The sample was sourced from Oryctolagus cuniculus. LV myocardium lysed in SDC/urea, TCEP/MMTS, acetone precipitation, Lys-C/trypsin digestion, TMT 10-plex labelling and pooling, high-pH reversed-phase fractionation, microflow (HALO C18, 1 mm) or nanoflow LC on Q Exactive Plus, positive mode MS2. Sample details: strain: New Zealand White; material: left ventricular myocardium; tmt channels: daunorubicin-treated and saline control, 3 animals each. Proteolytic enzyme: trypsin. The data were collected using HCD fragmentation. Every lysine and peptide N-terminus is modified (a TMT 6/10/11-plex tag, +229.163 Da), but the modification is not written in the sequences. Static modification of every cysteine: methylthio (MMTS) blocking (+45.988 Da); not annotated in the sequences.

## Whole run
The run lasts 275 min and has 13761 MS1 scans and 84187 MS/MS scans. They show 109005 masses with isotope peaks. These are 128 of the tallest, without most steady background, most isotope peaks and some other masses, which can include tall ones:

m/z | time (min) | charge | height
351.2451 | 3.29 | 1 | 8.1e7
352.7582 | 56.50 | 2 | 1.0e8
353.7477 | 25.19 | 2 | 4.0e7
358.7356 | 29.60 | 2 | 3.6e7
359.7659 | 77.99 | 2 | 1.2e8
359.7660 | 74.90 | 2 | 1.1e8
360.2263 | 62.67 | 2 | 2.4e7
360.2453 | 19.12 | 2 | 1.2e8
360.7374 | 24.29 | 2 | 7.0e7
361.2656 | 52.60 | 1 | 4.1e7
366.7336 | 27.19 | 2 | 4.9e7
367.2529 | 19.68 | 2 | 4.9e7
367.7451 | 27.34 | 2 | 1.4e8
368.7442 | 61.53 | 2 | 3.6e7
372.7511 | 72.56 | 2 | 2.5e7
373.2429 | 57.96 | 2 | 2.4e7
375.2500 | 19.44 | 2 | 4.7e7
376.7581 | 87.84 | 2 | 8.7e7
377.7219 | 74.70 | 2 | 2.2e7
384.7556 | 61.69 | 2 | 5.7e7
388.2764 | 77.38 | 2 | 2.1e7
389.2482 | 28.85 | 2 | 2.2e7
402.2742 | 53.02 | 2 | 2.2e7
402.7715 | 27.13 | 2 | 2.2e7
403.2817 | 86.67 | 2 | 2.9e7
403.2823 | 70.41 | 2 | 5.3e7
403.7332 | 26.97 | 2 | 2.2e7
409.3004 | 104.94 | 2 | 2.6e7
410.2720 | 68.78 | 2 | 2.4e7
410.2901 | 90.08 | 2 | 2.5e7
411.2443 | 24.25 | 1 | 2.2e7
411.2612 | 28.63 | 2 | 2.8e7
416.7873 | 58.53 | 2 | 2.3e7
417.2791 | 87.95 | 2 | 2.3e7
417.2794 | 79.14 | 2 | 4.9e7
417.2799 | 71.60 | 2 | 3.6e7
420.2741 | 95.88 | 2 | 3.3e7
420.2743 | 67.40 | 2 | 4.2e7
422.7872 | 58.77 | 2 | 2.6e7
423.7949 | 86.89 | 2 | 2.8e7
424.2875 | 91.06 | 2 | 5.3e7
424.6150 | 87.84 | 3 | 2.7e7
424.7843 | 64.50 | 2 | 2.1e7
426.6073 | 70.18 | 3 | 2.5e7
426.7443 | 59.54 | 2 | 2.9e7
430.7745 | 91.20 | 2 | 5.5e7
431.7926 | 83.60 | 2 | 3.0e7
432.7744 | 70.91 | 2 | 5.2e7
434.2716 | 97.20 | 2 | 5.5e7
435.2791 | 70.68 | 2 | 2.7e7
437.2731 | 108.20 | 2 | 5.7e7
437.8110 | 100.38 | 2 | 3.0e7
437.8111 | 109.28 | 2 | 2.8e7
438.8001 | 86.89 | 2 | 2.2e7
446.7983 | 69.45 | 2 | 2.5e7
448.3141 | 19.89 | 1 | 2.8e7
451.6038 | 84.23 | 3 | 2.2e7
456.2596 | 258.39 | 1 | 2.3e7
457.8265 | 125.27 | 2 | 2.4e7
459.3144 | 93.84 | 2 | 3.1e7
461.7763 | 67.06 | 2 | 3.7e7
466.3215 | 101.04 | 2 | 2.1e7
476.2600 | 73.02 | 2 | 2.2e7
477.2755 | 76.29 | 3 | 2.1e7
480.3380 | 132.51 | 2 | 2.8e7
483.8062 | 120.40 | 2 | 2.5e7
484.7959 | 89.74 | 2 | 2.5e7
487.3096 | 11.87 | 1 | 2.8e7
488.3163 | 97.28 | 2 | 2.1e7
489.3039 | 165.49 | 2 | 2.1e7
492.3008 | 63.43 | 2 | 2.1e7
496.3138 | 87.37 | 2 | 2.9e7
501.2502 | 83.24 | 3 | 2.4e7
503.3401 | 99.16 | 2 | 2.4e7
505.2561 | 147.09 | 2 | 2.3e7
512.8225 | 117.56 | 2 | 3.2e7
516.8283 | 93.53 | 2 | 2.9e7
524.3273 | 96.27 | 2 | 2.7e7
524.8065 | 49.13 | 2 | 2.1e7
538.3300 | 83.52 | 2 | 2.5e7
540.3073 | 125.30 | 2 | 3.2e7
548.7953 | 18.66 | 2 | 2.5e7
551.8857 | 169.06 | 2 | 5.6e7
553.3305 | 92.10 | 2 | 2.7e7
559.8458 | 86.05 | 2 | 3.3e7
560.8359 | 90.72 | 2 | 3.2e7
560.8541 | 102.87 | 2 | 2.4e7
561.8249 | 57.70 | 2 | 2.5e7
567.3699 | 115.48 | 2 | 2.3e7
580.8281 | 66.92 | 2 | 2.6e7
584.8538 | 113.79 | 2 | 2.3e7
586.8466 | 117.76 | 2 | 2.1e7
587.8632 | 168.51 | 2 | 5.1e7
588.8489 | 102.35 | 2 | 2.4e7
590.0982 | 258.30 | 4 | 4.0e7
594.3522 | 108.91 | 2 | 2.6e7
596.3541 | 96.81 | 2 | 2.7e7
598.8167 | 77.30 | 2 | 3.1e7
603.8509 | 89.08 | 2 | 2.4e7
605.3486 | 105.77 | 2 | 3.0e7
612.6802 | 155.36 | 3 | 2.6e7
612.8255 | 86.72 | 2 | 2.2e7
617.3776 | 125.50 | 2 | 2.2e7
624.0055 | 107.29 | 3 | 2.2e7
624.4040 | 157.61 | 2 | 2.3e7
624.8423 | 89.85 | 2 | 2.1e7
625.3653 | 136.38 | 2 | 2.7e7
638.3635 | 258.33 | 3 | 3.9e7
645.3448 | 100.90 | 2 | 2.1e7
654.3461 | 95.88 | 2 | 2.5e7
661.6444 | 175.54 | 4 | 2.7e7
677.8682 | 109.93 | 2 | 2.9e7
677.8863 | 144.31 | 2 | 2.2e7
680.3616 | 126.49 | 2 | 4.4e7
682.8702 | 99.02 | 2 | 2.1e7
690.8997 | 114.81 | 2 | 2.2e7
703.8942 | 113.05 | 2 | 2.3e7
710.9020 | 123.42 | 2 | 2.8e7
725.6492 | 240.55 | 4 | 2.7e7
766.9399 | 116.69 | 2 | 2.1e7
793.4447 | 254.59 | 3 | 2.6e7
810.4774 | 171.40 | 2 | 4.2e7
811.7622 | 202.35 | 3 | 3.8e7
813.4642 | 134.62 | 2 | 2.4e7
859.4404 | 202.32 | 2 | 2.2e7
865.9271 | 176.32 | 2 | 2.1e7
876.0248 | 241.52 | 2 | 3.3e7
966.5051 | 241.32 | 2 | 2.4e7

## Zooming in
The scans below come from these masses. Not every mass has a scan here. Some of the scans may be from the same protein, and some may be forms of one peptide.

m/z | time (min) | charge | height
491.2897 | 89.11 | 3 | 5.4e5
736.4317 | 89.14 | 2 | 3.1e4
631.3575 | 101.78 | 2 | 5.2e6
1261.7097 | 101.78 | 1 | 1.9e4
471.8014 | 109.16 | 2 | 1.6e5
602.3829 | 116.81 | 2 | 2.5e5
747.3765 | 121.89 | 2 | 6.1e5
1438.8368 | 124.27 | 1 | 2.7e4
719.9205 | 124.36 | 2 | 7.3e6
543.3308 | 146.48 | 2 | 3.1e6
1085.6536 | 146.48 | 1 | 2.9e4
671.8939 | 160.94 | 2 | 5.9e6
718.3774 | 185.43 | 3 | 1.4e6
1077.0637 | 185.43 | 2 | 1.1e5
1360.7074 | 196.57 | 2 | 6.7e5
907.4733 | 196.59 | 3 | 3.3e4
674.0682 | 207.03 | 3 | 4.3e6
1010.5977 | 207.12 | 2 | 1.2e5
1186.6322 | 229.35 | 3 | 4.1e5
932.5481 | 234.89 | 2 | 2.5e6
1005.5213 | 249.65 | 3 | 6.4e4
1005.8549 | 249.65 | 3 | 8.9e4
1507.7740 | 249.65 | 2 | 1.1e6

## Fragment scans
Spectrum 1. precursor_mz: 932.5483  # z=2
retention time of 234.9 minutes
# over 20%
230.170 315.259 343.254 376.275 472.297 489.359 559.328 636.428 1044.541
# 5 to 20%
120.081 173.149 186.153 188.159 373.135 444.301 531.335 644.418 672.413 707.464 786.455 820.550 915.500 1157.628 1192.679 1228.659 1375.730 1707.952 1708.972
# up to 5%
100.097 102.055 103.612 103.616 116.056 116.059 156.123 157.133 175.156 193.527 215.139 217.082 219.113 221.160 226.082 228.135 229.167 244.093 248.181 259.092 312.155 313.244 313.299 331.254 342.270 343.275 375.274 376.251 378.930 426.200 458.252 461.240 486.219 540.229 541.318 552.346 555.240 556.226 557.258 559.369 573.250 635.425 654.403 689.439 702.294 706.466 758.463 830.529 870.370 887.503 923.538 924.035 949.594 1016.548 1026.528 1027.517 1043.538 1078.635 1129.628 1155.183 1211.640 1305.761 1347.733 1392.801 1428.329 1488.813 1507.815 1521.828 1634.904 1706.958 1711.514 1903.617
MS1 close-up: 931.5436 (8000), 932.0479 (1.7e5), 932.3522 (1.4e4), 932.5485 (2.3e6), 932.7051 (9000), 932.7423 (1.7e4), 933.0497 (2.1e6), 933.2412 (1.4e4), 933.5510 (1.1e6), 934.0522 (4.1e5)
Candidates, best first:
1) IESLNEEIAFLK (prob. 99%)
Peak labels:
- immonium E, 102.06
- immonium F, 120.08
- int ES, 217.08
- int AF, 219.11
- int NE-H2O, 226.08
- int LN, 228.14
- intact tag, 230.17
- int NE, 244.09
- int EE, 259.09
- a1, 315.26
- b1, 343.25
- int NEE, 373.14
- y1, 376.28
- a2, 444.30
- int EIAF, 461.24
- b2, 472.30
- int LNEE, 486.22
- y2, 489.36
- a3, 531.34
- b3-H2O, 541.32
- b3, 559.33
- y3, 636.43
- a4, 644.42
- b4-H2O, 654.40
- b4, 672.41
- y4, 707.46
- a5, 758.46
- b5, 786.46
- y5, 820.55
- a6, 887.50
- b6, 915.50
- precursor-H2O++, 923.54
- precursor-NH3++, 924.04
- y6, 949.59
- a7, 1016.55
- b7-H2O, 1026.53
- b7-NH3, 1027.52
- b7, 1044.54
- y7, 1078.64
- a8, 1129.63
- b8, 1157.63
- y8, 1192.68
- b9-NH3, 1211.64
- b9, 1228.66
- y9, 1305.76
- a10, 1347.73
- b10, 1375.73
- y10, 1392.80
- b11, 1488.81
- y11, 1521.83

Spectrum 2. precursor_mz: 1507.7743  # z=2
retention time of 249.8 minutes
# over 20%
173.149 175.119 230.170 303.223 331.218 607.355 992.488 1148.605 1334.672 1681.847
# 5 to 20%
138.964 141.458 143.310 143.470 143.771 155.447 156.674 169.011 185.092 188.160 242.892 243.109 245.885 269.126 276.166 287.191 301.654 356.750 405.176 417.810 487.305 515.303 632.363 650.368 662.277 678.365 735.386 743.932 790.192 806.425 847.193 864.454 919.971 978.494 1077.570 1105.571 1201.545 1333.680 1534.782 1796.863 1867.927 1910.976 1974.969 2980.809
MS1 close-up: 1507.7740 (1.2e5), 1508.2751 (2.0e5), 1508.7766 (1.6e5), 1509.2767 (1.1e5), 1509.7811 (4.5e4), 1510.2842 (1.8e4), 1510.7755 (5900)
Candidates, best first:
1) TPSYGAGELLDFSLADAVNQEFLATR (prob. 99%)
Peak labels:
- y1, 175.12
- int PS, 185.09
- intact tag, 230.17
- int NQ, 243.11
- y2, 276.17
- a1, 303.22
- b1, 331.22
- int QEF, 405.18
- a3, 487.31
- b3, 515.30
- y5, 607.36
- a4, 650.37
- b4, 678.37
- b5, 735.39
- b6, 806.43
- y7, 864.45
- y8, 978.49
- b8, 992.49
- y9, 1077.57
- b9, 1105.57
- y10, 1148.61
- b11, 1333.68
- y12, 1334.67
- y14, 1534.78
- y15, 1681.85
- y16, 1796.86

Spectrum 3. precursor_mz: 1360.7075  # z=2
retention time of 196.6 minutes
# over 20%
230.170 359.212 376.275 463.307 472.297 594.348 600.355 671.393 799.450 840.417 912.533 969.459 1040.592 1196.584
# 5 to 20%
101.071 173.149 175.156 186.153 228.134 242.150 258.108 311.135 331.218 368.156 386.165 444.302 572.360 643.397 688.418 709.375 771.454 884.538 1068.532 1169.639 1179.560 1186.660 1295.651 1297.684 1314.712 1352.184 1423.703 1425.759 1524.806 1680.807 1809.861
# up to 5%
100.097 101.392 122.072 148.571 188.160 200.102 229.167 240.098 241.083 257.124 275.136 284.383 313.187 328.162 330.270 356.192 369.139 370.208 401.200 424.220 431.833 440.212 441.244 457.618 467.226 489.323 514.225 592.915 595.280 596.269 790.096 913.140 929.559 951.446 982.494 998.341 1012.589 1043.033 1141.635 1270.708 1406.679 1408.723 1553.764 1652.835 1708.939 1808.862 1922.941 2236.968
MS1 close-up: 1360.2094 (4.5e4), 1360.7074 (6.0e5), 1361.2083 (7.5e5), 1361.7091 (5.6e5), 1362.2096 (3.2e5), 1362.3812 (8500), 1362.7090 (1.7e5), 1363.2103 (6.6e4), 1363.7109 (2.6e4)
Candidates, best first:
1) ELQAQLQEQQVQVEMDMSK (prob. 99%)
Peak labels:
- immonium Q, 101.07
- int QA, 200.10
- int QV, 228.13
- intact tag, 230.17
- int QE-H2O, 240.10
- int LQ, 242.15
- int QQ, 257.12
- int QE, 258.11
- int LQA, 313.19
- int QAQ, 328.16
- a1, 331.22
- int QQV, 356.19
- b1, 359.21
- int QEQ-H2O, 368.16
- int QLQ, 370.21
- y1, 376.28
- int QEQ, 386.17
- int LQAQ, 441.24
- a2, 444.30
- y2, 463.31
- b2, 472.30
- int QEQQ, 514.23
- a3, 572.36
- y3, 594.35
- b3, 600.36
- a4, 643.40
- b4, 671.39
- y4, 709.38
- a5, 771.45
- b5, 799.45
- y5, 840.42
- a6, 884.54
- b6, 912.53
- y6-H2O, 951.45
- y6, 969.46
- b7, 1040.59
- y7, 1068.53
- a8, 1141.64
- b8, 1169.64
- y8-NH3, 1179.56
- y8, 1196.58
- y9, 1295.65
- b9, 1297.68
- precursor-NH3++, 1352.18
- y10-NH3, 1406.68
- b10-NH3, 1408.72
- y10, 1423.70
- b10, 1425.76
- y12, 1680.81
- y13, 1808.86
- y13 iso1, 1809.86

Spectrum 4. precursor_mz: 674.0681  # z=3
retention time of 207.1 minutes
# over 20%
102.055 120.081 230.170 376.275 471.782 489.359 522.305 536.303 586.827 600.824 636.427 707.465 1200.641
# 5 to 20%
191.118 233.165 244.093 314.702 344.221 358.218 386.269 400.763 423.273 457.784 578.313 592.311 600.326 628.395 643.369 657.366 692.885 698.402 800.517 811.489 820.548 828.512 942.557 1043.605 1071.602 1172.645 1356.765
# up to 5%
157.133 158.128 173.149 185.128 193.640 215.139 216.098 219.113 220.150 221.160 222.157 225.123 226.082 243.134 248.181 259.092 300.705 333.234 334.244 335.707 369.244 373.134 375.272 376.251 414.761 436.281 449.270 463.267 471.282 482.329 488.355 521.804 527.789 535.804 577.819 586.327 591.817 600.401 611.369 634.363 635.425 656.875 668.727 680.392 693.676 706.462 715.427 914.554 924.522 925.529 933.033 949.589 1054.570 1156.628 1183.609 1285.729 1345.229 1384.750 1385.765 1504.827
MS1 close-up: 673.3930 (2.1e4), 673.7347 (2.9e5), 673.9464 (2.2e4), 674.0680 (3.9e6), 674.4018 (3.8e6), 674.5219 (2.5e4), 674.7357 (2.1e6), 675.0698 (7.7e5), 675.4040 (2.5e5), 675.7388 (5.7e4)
Against scan 1, the neutral mass is about 156.10 Da heavier. Shared peaks include that scan's y1, y2, y3, y4, y5 and y6. Shifted by that mass: that scan's b2 to 628.40 (b3 here), b3 to 715.43 (b4 here), b4 to 828.51 (b5 here), b5 to 942.56 (b6 here), b6 to 1071.60 (b7 here).
Candidates, best first:
1) RIESLNEEIAFLK (prob. 99%)
Peak labels:
- immonium E, 102.06
- immonium F, 120.08
- int IA-CO, 157.13
- int IA, 185.13
- int AF-CO, 191.12
- b1++, 193.64
- int IE-CO, 215.14
- int NE-CO, 216.10
- int AF, 219.11
- int IE-H2O, 225.12
- int NE-H2O, 226.08
- intact tag, 230.17
- int IE, 243.13
- int NE, 244.09
- int EE, 259.09
- b3++, 314.70
- b4++, 358.22
- int NEE, 373.13
- y1, 376.28
- b1, 386.27
- b5++, 414.76
- b6-NH3++, 463.27
- b6++, 471.78
- b2-NH3, 482.33
- y2, 489.36
- b7-NH3++, 527.79
- b7++, 536.30
- b8-H2O++, 591.82
- b8-NH3++, 592.31
- a3, 600.40
- b8++, 600.82
- b3-NH3, 611.37
- b3, 628.40
- y3, 636.43
- b9++, 657.37
- b10++, 692.89
- b4-NH3, 698.40
- y4, 707.47
- b4, 715.43
- a5, 800.52
- b5-NH3, 811.49
- y5, 820.55
- b5, 828.51
- b6-NH3, 925.53
- b6, 942.56
- y6, 949.59
- a7, 1043.61
- b7-NH3, 1054.57
- b7, 1071.60
- a8, 1172.65
- b8-NH3, 1183.61
- b8, 1200.64
- a10, 1356.77
- b10, 1384.75

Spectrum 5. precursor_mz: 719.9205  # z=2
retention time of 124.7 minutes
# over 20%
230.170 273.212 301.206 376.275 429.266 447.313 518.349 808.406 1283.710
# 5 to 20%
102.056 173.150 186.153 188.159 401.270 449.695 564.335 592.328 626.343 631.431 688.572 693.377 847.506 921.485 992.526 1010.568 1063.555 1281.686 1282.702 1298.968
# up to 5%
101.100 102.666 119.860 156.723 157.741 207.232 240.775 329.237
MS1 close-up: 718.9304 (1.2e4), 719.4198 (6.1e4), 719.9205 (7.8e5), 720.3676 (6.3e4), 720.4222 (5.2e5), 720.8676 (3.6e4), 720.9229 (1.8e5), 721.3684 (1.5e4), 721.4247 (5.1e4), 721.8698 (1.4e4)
Candidates, best first:
1) AQYESIAAK (prob. 90%)
2) AQYESLAAK (prob. 5%)
The I/L forms fit the peaks equally well.
Peak labels (top candidate):
- immonium E, 102.06
- intact tag, 230.17
- a1, 273.21
- b1, 301.21
- y1, 376.28
- a2, 401.27
- b2, 429.27
- y2, 447.31
- y3, 518.35
- a3, 564.34
- b3, 592.33
- y4, 631.43
- b5, 808.41
- y6, 847.51
- b6, 921.49
- b7, 992.53
- y7, 1010.57
- b8, 1063.56

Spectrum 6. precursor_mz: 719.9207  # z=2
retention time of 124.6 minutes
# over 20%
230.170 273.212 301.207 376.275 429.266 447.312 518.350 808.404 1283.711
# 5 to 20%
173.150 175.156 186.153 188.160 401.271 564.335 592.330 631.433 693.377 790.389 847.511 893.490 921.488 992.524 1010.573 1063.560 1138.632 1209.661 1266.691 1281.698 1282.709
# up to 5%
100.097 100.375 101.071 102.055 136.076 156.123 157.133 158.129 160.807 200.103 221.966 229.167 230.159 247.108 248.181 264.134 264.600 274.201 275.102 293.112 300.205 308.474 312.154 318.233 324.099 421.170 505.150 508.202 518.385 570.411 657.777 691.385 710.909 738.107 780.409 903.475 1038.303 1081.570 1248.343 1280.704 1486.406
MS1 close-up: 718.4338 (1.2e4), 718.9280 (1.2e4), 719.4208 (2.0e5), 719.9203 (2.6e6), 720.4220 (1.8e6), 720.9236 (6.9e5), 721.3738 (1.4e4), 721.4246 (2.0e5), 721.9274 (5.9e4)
The same precursor as scan 5 and at about the same time. Recurring here: scan 5's b7, b8, y1, y2, y3, y4, y6 and y7.
Candidates, best first:
1) AQYESIAAK (prob. 90%)
2) AQYESLAAK (prob. 5%)
The I/L forms fit the peaks equally well.
Peak labels (top candidate):
- immonium Q, 101.07
- immonium E, 102.06
- immonium Y, 136.08
- intact tag, 230.17
- a1, 273.21
- int YE-H2O, 275.10
- int YE, 293.11
- b1, 301.21
- y1, 376.28
- a2, 401.27
- int QYE, 421.17
- b2, 429.27
- y2, 447.31
- int QYES, 508.20
- y3, 518.35
- a3, 564.34
- b3, 592.33
- y4, 631.43
- precursor-H2O++, 710.91
- a5, 780.41
- b5-H2O, 790.39
- b5, 808.40
- y6, 847.51
- a6, 893.49
- b6-H2O, 903.48
- b6, 921.49
- b7, 992.52
- y7, 1010.57
- b8, 1063.56
- y8, 1138.63

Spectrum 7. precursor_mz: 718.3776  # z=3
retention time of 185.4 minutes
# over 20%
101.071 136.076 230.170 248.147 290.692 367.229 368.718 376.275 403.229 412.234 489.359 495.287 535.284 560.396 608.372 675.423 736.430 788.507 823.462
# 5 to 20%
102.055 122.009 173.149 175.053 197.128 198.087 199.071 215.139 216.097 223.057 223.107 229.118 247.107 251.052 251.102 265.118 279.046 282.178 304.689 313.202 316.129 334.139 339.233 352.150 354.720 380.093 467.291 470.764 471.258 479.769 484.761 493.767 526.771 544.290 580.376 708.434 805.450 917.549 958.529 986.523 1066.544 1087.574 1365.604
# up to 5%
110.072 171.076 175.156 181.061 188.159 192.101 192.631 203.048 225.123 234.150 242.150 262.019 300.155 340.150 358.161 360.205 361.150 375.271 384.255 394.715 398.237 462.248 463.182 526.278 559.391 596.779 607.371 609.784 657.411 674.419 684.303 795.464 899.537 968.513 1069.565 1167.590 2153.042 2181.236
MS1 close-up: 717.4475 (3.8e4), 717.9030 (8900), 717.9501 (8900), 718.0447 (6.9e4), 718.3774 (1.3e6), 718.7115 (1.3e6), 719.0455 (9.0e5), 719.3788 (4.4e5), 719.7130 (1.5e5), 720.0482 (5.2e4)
Candidates, best first:
1) HQIQSYTCEIDALK (prob. 99%)
Peak labels:
- immonium Q, 101.07
- immonium E, 102.06
- immonium H, 110.07
- immonium Y, 136.08
- int QS-H2O, 198.09
- int QS, 216.10
- int TC-CO, 223.06
- int SY-CO, 223.11
- int ID, 229.12
- intact tag, 230.17
- int QI, 242.15
- int YT-H2O, 247.11
- b2++, 248.15
- int TC, 251.05
- int SY, 251.10
- int YT, 265.12
- int CE, 279.05
- int IDA, 300.16
- b3++, 304.69
- int SYT-H2O, 334.14
- a1, 339.23
- int EID-H2O, 340.15
- int SYT, 352.15
- int EID, 358.16
- b4-NH3++, 360.21
- b1, 367.23
- b4++, 368.72
- y1, 376.28
- int TCE, 380.09
- b5-H2O++, 403.23
- b5++, 412.23
- a2, 467.29
- b6-H2O++, 484.76
- y2, 489.36
- b6++, 493.77
- b2, 495.29
- b7-H2O++, 535.28
- b7++, 544.29
- y3, 560.40
- a3, 580.38
- b3, 608.37
- b8-H2O++, 609.78
- y4-H2O, 657.41
- y4, 675.42
- a4, 708.43
- b4, 736.43
- y5, 788.51
- a5, 795.46
- b5-H2O, 805.45
- b5, 823.46
- y6-H2O, 899.54
- y6, 917.55
- a6, 958.53
- b6-H2O, 968.51
- b6, 986.52
- y7, 1066.54
- b7-H2O, 1069.57
- b7, 1087.57
- y8, 1167.59
- b9, 1365.60

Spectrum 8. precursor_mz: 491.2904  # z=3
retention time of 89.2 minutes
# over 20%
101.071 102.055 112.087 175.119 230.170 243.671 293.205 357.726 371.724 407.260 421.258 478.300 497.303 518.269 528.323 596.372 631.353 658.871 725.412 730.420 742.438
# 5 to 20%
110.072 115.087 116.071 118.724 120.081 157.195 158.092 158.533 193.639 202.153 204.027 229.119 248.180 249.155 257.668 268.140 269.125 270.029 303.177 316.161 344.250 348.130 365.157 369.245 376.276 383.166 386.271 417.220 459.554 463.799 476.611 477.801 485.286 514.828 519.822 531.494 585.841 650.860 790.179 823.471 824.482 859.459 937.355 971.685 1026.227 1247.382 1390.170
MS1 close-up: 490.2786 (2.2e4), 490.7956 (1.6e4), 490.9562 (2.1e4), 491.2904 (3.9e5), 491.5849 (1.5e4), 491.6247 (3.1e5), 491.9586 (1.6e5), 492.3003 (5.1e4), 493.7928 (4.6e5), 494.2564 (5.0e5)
Candidates, best first:
1) RQVEVLTNQR (prob. 99%)
Peak labels:
- immonium Q, 101.07
- immonium E, 102.06
- immonium R-NH3, 112.09
- y1-NH3, 158.09
- y1, 175.12
- b1++, 193.64
- int VE, 229.12
- intact tag, 230.17
- b2-NH3++, 249.16
- b2++, 257.67
- y2, 303.18
- b4++, 371.72
- b1, 386.27
- y3, 417.22
- b5++, 421.26
- b6++, 477.80
- precursor-H2O+++, 485.29
- b2-NH3, 497.30
- y4, 518.27
- b7++, 528.32
- b3-NH3, 596.37
- y5, 631.35
- b4-NH3, 725.41
- y6, 730.42
- b4, 742.44
- b5-NH3, 824.48
- y7, 859.46

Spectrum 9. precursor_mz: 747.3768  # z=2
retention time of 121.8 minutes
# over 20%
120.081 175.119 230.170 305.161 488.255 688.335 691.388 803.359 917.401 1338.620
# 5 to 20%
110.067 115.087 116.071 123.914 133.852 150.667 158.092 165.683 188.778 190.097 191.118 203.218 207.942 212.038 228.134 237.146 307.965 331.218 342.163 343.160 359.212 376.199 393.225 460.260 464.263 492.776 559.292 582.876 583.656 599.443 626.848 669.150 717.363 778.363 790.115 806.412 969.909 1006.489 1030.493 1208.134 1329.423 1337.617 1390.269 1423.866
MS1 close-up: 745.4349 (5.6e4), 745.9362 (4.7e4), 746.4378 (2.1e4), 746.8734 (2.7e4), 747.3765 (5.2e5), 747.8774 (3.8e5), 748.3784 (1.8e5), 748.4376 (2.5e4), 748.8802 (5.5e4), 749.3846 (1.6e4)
Candidates, best first:
1) EEAEN(deam)NLAAFR (prob. 99%)
Peak labels:
- immonium F, 120.08
- y1-NH3, 158.09
- y1, 175.12
- int NL, 228.13
- intact tag, 230.17
- y2-NH3, 305.16
- a1, 331.22
- int N(deam)NL, 343.16
- b1, 359.21
- y3-NH3, 376.20
- y3, 393.23
- a2, 460.26
- y4, 464.26
- b2, 488.26
- b3, 559.29
- b4, 688.34
- y6, 691.39
- b5, 803.36
- y7, 806.41
- b6, 917.40
- y9, 1006.49
- b7, 1030.49

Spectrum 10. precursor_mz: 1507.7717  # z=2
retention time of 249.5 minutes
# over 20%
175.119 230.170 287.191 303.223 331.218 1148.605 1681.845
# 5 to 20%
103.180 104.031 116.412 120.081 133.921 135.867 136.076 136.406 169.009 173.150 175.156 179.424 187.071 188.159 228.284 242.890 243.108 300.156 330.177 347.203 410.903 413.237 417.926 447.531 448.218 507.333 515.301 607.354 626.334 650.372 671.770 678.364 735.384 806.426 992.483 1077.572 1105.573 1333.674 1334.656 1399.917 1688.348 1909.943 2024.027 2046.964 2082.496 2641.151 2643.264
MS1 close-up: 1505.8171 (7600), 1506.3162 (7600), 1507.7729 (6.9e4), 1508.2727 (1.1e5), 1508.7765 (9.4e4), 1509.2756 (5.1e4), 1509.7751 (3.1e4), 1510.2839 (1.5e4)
Same precursor as scan 2 and at about the same time. The peaks in common include scan 2's b9, b11, y1, y5, y9, y10, y12 and y15.
Candidates, best first:
1) TPSYGAGELLDFSLADAVNQEFLATR (prob. 99%)
Peak labels:
- immonium F, 120.08
- immonium Y, 136.08
- y1, 175.12
- int GE, 187.07
- intact tag, 230.17
- int NQ, 243.11
- int GEL, 300.16
- a1, 303.22
- y3-NH3, 330.18
- b1, 331.22
- y3, 347.20
- int GELL, 413.24
- b3, 515.30
- y5, 607.35
- a4, 650.37
- b4, 678.36
- b5, 735.38
- b6, 806.43
- b8, 992.48
- y9, 1077.57
- b9, 1105.57
- y10, 1148.61
- b11, 1333.67
- y12, 1334.66
- y15, 1681.85
- y17, 1909.94

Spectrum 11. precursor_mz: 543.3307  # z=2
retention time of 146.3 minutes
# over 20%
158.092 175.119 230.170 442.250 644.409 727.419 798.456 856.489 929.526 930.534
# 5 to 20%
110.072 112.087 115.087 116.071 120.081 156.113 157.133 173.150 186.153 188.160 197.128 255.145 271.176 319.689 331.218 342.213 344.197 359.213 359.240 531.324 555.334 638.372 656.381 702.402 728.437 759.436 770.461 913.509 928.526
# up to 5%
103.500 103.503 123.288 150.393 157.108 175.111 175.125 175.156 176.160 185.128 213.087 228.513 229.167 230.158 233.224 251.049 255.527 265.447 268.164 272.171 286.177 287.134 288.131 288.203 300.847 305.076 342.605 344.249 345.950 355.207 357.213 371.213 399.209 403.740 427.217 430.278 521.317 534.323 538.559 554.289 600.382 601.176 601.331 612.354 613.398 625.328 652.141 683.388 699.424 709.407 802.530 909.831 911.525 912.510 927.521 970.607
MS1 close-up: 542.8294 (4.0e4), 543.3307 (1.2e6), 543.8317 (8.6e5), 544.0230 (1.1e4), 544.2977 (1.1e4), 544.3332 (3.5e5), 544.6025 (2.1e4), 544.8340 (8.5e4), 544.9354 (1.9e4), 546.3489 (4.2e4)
Candidates, best first:
1) PDLTAALR (prob. 99%)
Peak labels:
- immonium R-NH3, 112.09
- y1-H2O, 157.11
- int AL-CO, 157.13
- y1-NH3, 158.09
- y1, 175.12
- int AL, 185.13
- intact tag, 230.17
- int LTA-H2O, 268.16
- y2-NH3, 271.18
- int LTA, 286.18
- y2, 288.20
- y3-NH3, 342.21
- int LTAA, 357.21
- y3, 359.24
- y7-H2O++, 371.21
- y4, 430.28
- b2, 442.25
- y5, 531.32
- precursor-H2O++, 534.32
- b3, 555.33
- b4-H2O, 638.37
- y6, 644.41
- b4, 656.38
- a5, 699.42
- b5-H2O, 709.41
- b5, 727.42
- y7, 759.44
- a6, 770.46
- b6, 798.46

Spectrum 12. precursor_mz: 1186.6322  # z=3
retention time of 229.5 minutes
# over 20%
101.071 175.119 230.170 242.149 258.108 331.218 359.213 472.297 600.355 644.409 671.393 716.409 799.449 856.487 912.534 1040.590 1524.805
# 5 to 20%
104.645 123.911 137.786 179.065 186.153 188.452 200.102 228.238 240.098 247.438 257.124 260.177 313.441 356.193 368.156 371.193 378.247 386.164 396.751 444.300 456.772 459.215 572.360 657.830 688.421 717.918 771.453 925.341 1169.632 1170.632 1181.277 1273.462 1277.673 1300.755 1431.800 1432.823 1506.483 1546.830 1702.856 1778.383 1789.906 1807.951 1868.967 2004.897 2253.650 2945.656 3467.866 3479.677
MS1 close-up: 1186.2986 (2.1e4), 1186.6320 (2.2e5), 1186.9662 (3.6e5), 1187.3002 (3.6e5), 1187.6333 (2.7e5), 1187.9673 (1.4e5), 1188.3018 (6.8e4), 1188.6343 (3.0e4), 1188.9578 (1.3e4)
Compared with scan 3, this peptide measures about 837.47 Da heavier. Recurring here: scan 3's b1, b2, b3, b4, b5, b6, b7 and b8. Moved by the same mass: scan 3's y3 to 1431.80 (y11 here), y4 to 1546.83 (y12 here).
Candidates, best first:
1) ELQAQLQEQQVQVEMDMSKPDLTAALR (prob. 99%)
Peak labels:
- immonium Q, 101.07
- y1, 175.12
- int QA, 200.10
- intact tag, 230.17
- int QE-H2O, 240.10
- int LQ, 242.15
- int QQ, 257.12
- int QE, 258.11
- a1, 331.22
- int QQV, 356.19
- b1, 359.21
- int QEQ-H2O, 368.16
- int LQE, 371.19
- int QEQ, 386.16
- a2, 444.30
- b2, 472.30
- a3, 572.36
- b3, 600.36
- y6, 644.41
- b4, 671.39
- y11++, 716.41
- a5, 771.45
- b5, 799.45
- y8, 856.49
- b6, 912.53
- b7, 1040.59
- b8, 1169.63
- b8 iso1, 1170.63
- y11, 1431.80
- b11, 1524.81
- y12, 1546.83
- y14-NH3, 1789.91

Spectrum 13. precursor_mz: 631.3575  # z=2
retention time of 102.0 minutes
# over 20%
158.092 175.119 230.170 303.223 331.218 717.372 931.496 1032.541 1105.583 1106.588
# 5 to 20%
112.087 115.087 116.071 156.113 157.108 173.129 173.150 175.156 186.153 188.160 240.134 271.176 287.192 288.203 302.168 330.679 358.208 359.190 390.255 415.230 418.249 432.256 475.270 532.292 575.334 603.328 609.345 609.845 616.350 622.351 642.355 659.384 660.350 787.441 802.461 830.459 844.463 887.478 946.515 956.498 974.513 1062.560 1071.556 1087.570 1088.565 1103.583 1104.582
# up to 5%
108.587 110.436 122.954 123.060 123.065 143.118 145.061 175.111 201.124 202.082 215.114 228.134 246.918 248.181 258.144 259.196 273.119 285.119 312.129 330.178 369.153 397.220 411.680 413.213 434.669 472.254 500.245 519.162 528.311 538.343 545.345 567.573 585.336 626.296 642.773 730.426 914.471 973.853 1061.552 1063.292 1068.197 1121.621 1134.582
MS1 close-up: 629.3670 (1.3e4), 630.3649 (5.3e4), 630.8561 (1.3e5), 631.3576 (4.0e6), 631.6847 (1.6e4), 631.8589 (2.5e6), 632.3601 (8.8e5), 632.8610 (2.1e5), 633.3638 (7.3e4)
Candidates, best first:
1) TSGGAGGLGSLR (prob. 99%)
Peak labels:
- immonium R-NH3, 112.09
- int SG, 145.06
- y1-H2O, 157.11
- y1-NH3, 158.09
- int SL-CO, 173.13
- y1, 175.12
- int SL, 201.12
- int SGG, 202.08
- int GGL, 228.13
- intact tag, 230.17
- int LGS-H2O, 240.13
- int LGS, 258.14
- y2-NH3, 271.18
- int SGGA, 273.12
- y2, 288.20
- a1, 303.22
- b1, 331.22
- y3-NH3, 358.21
- a2, 390.26
- y4-NH3, 415.23
- b2, 418.25
- y4, 432.26
- b3, 475.27
- y5-NH3, 528.31
- b4, 532.29
- y5, 545.35
- a5, 575.33
- y6-NH3, 585.34
- b5, 603.33
- precursor-H2O++, 622.35
- y7-NH3, 642.36
- y7, 659.38
- b6, 660.35
- b7, 717.37
- y8, 730.43
- y9, 787.44
- a8, 802.46
- b8, 830.46
- y10, 844.46
- b9, 887.48
- y11-NH3, 914.47
- y11, 931.50
- a10, 946.52
- b10-H2O, 956.50
- b10, 974.51

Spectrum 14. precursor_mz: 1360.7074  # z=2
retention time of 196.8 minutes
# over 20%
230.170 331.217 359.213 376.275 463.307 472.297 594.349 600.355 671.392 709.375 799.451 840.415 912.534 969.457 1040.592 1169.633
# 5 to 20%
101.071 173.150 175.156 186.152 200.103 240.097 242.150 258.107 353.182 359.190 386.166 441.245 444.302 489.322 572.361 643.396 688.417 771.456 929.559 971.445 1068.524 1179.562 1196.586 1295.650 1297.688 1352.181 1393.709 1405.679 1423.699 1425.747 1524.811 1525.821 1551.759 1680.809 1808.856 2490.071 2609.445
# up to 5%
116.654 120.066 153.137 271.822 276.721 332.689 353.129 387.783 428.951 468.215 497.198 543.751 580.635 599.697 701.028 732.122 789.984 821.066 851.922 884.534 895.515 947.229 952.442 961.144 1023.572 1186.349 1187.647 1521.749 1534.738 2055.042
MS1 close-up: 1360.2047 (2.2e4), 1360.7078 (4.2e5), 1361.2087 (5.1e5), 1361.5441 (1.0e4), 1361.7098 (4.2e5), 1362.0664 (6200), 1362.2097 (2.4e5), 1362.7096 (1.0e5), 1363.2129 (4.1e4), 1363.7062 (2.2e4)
Same precursor as scan 3 and at about the same time. Recurring here: that scan's y5, y6, y7, y8, y9, y10, y12 and y13.
Candidates, best first:
1) ELQAQLQEQQVQVEMDMSK (prob. 99%)
Peak labels:
- immonium Q, 101.07
- int QA, 200.10
- intact tag, 230.17
- int QE-H2O, 240.10
- int LQ, 242.15
- int QE, 258.11
- a1, 331.22
- b1, 359.21
- y1, 376.28
- int QEQ, 386.17
- int LQAQ, 441.25
- a2, 444.30
- y2, 463.31
- b2, 472.30
- a3, 572.36
- y3, 594.35
- b3, 600.36
- a4, 643.40
- b4, 671.39
- y4, 709.38
- a5, 771.46
- b5, 799.45
- y5, 840.42
- a6, 884.53
- b6-NH3, 895.52
- b6, 912.53
- y6, 969.46
- b7-NH3, 1023.57
- b7, 1040.59
- y7, 1068.52
- b8, 1169.63
- y8-NH3, 1179.56
- y8, 1196.59
- y9, 1295.65
- b9, 1297.69
- precursor-NH3++, 1352.18
- y10, 1423.70
- b10, 1425.75
- b11, 1524.81
- b11 iso1, 1525.82
- y11-NH3, 1534.74
- y11, 1551.76
- y12, 1680.81
- y13, 1808.86

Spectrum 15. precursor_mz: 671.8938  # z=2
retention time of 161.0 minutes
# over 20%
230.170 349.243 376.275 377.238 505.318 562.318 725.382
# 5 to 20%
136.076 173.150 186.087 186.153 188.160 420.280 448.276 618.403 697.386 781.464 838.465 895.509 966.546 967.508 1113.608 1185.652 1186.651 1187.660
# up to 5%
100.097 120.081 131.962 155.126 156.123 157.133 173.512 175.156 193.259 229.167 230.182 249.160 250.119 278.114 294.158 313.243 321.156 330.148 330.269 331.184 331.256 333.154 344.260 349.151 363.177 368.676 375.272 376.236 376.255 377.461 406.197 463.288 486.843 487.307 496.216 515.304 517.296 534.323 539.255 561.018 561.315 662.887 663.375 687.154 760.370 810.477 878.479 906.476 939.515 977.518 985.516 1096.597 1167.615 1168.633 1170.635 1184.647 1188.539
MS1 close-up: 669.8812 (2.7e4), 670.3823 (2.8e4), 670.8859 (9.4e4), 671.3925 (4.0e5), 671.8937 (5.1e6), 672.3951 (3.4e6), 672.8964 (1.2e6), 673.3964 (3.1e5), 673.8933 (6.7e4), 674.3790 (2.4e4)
Candidates, best first:
1) FANYIEK (prob. 99%)
Peak labels:
- immonium F, 120.08
- immonium Y, 136.08
- int AN, 186.09
- intact tag, 230.17
- int NY-CO, 250.12
- int NY, 278.11
- int ANY, 349.15
- a1, 349.24
- y1, 376.28
- b1, 377.24
- int YIE, 406.20
- a2, 420.28
- b2, 448.28
- y2-H2O, 487.31
- y2, 505.32
- a3, 534.32
- b3, 562.32
- y3, 618.40
- precursor-H2O++, 662.89
- precursor-NH3++, 663.38
- a4, 697.39
- b4, 725.38
- y4, 781.46
- a5, 810.48
- b5, 838.47
- y5-NH3, 878.48
- y5, 895.51
- a6, 939.52
- y6, 966.55
- b6, 967.51

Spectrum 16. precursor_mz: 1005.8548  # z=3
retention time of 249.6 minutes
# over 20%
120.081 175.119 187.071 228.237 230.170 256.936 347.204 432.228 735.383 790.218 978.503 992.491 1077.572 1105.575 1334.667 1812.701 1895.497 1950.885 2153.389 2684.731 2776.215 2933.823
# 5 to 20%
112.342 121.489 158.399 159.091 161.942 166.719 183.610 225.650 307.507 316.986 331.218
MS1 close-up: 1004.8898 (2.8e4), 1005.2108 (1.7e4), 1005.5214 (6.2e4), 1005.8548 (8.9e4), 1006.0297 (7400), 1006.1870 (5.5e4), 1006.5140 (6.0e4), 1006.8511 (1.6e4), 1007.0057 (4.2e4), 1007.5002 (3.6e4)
Candidates, best first:
1) TPSYGAGELLDFSLADAVNQEFLATR isolated at M+1 (prob. 90%)
Peak labels:
- immonium F, 120.08
- y1, 175.12
- int GE, 187.07
- intact tag, 230.17
- b1, 331.22
- y3, 347.20
- b5, 735.38
- y8, 978.50
- b8, 992.49
- y9, 1077.57
- b9, 1105.58
- y12, 1334.67

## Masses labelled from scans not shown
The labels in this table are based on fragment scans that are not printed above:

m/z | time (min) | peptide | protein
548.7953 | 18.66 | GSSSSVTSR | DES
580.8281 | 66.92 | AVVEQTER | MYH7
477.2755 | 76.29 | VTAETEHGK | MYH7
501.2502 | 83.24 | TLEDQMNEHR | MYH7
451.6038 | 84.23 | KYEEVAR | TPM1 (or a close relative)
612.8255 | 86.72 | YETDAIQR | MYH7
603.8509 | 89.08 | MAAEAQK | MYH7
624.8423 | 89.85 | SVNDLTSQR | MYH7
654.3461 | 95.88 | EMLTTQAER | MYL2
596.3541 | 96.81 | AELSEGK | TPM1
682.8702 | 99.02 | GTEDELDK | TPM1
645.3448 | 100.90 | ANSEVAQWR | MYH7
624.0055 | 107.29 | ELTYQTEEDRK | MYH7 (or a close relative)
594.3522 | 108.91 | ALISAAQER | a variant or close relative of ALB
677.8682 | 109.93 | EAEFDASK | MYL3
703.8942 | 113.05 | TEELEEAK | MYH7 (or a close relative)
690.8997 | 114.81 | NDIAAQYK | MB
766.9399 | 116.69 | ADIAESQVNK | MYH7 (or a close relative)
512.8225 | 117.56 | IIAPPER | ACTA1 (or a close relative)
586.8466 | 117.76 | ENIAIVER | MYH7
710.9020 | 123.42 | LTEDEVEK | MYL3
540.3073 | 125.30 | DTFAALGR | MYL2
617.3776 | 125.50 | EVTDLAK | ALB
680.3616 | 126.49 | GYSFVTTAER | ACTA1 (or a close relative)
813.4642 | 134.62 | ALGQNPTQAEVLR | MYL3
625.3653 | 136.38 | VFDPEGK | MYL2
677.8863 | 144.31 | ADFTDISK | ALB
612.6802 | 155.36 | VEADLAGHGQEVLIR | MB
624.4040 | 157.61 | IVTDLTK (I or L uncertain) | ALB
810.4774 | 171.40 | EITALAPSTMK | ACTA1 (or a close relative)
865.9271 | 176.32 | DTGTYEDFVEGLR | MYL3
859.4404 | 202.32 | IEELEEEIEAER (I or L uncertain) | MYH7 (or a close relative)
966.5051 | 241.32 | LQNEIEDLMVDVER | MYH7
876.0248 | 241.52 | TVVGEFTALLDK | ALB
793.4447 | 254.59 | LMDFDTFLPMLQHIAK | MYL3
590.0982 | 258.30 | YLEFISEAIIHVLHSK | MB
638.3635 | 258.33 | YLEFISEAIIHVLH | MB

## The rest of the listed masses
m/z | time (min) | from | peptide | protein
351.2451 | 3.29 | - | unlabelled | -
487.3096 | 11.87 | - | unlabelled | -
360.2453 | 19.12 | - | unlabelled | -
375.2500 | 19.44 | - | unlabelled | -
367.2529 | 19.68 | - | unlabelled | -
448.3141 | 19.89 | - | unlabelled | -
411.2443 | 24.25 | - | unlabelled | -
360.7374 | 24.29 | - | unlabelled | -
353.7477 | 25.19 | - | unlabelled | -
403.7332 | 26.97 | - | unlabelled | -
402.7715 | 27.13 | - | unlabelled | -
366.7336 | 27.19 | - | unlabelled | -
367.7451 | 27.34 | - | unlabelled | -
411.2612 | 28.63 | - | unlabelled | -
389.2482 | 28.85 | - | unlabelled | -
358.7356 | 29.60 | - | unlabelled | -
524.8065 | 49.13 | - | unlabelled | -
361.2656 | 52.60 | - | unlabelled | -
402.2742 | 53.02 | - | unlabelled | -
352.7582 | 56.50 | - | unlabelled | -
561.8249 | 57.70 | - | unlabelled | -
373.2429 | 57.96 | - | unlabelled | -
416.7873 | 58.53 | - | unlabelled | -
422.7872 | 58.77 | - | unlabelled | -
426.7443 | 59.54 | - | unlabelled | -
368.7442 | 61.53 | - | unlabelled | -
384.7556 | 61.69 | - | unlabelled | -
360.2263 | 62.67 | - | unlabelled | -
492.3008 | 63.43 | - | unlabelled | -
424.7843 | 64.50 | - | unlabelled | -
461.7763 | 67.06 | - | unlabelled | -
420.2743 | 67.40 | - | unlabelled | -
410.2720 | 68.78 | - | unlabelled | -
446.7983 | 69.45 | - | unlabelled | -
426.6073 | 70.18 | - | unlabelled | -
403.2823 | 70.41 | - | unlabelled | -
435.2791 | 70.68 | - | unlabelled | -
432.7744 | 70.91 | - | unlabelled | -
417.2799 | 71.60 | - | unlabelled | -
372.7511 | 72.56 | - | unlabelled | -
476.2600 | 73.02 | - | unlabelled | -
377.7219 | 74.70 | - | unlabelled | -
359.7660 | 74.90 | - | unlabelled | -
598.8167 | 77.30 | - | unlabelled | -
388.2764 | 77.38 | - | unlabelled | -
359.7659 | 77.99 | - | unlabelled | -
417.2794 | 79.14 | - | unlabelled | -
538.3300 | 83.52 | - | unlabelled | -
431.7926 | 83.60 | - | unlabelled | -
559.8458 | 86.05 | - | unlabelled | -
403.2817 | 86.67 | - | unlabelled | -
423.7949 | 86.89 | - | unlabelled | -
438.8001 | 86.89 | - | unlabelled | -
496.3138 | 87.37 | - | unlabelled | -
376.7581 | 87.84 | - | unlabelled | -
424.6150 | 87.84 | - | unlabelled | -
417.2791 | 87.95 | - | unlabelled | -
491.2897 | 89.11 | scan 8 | RQVEVLTNQR | DES
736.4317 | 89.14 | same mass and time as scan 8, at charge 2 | RQVEVLTNQR | DES
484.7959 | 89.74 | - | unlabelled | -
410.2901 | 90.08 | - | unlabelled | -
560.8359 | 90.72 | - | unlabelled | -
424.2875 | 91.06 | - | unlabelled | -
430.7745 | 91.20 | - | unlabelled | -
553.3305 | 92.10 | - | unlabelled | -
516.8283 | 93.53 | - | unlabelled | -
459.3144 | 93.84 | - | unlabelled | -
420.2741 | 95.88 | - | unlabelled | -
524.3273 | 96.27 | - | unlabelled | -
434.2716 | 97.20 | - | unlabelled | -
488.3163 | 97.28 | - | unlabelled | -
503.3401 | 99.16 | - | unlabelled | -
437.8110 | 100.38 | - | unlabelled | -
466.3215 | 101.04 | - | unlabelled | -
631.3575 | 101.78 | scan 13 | TSGGAGGLGSLR | DES
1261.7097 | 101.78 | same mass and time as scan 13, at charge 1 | TSGGAGGLGSLR | DES
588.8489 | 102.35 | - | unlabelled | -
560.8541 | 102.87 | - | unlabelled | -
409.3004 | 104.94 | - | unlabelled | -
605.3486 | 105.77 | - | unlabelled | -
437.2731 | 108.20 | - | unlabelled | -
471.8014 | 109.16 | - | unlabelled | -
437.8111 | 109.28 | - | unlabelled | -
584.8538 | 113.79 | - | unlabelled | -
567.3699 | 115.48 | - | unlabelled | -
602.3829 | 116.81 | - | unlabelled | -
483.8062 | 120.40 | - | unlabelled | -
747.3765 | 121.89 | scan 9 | EEAEN(deam)NLAAFR | DES
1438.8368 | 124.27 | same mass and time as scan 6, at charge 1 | AQYESIAAK | DES
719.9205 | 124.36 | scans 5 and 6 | AQYESIAAK | DES
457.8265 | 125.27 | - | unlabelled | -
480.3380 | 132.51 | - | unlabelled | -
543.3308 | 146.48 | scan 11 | PDLTAALR | DES
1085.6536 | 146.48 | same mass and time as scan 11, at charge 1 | PDLTAALR | DES
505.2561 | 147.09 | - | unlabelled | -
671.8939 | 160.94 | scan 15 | FANYIEK | DES
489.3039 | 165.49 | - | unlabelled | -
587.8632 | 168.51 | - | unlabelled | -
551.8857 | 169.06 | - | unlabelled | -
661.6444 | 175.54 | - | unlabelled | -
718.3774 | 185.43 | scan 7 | HQIQSYTCEIDALK | DES
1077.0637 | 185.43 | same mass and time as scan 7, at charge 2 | HQIQSYTCEIDALK | DES
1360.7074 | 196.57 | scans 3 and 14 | ELQAQLQEQQVQVEMDMSK | DES
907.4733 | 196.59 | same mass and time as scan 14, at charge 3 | ELQAQLQEQQVQVEMDMSK | DES
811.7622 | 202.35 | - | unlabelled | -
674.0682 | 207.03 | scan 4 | RIESLNEEIAFLK | DES
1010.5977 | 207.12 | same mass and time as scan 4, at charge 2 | RIESLNEEIAFLK | DES
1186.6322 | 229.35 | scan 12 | ELQAQLQEQQVQVEMDMSKPDLTAALR | DES
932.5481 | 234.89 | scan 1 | IESLNEEIAFLK | DES
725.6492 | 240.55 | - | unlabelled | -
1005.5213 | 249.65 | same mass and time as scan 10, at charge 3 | TPSYGAGELLDFSLADAVNQEFLATR | DES
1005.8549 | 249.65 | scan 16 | TPSYGAGELLDFSLADAVNQEFLATR isolated at M+1 | DES
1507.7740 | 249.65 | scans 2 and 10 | TPSYGAGELLDFSLADAVNQEFLATR | DES
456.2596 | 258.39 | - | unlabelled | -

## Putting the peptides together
- Scans 1, 2, 3, 4, 5, 6, 7, 8, 9, 10, 11, 12, 13, 14, 15 and 16: 12 peptides of Desmin (DES, G1SEF9). These scans cover residues 103-114, 123-148, 162-168, 207-216, 245-255, 271-283, 292-318, 322-330 and 369-382 of its 513 residues.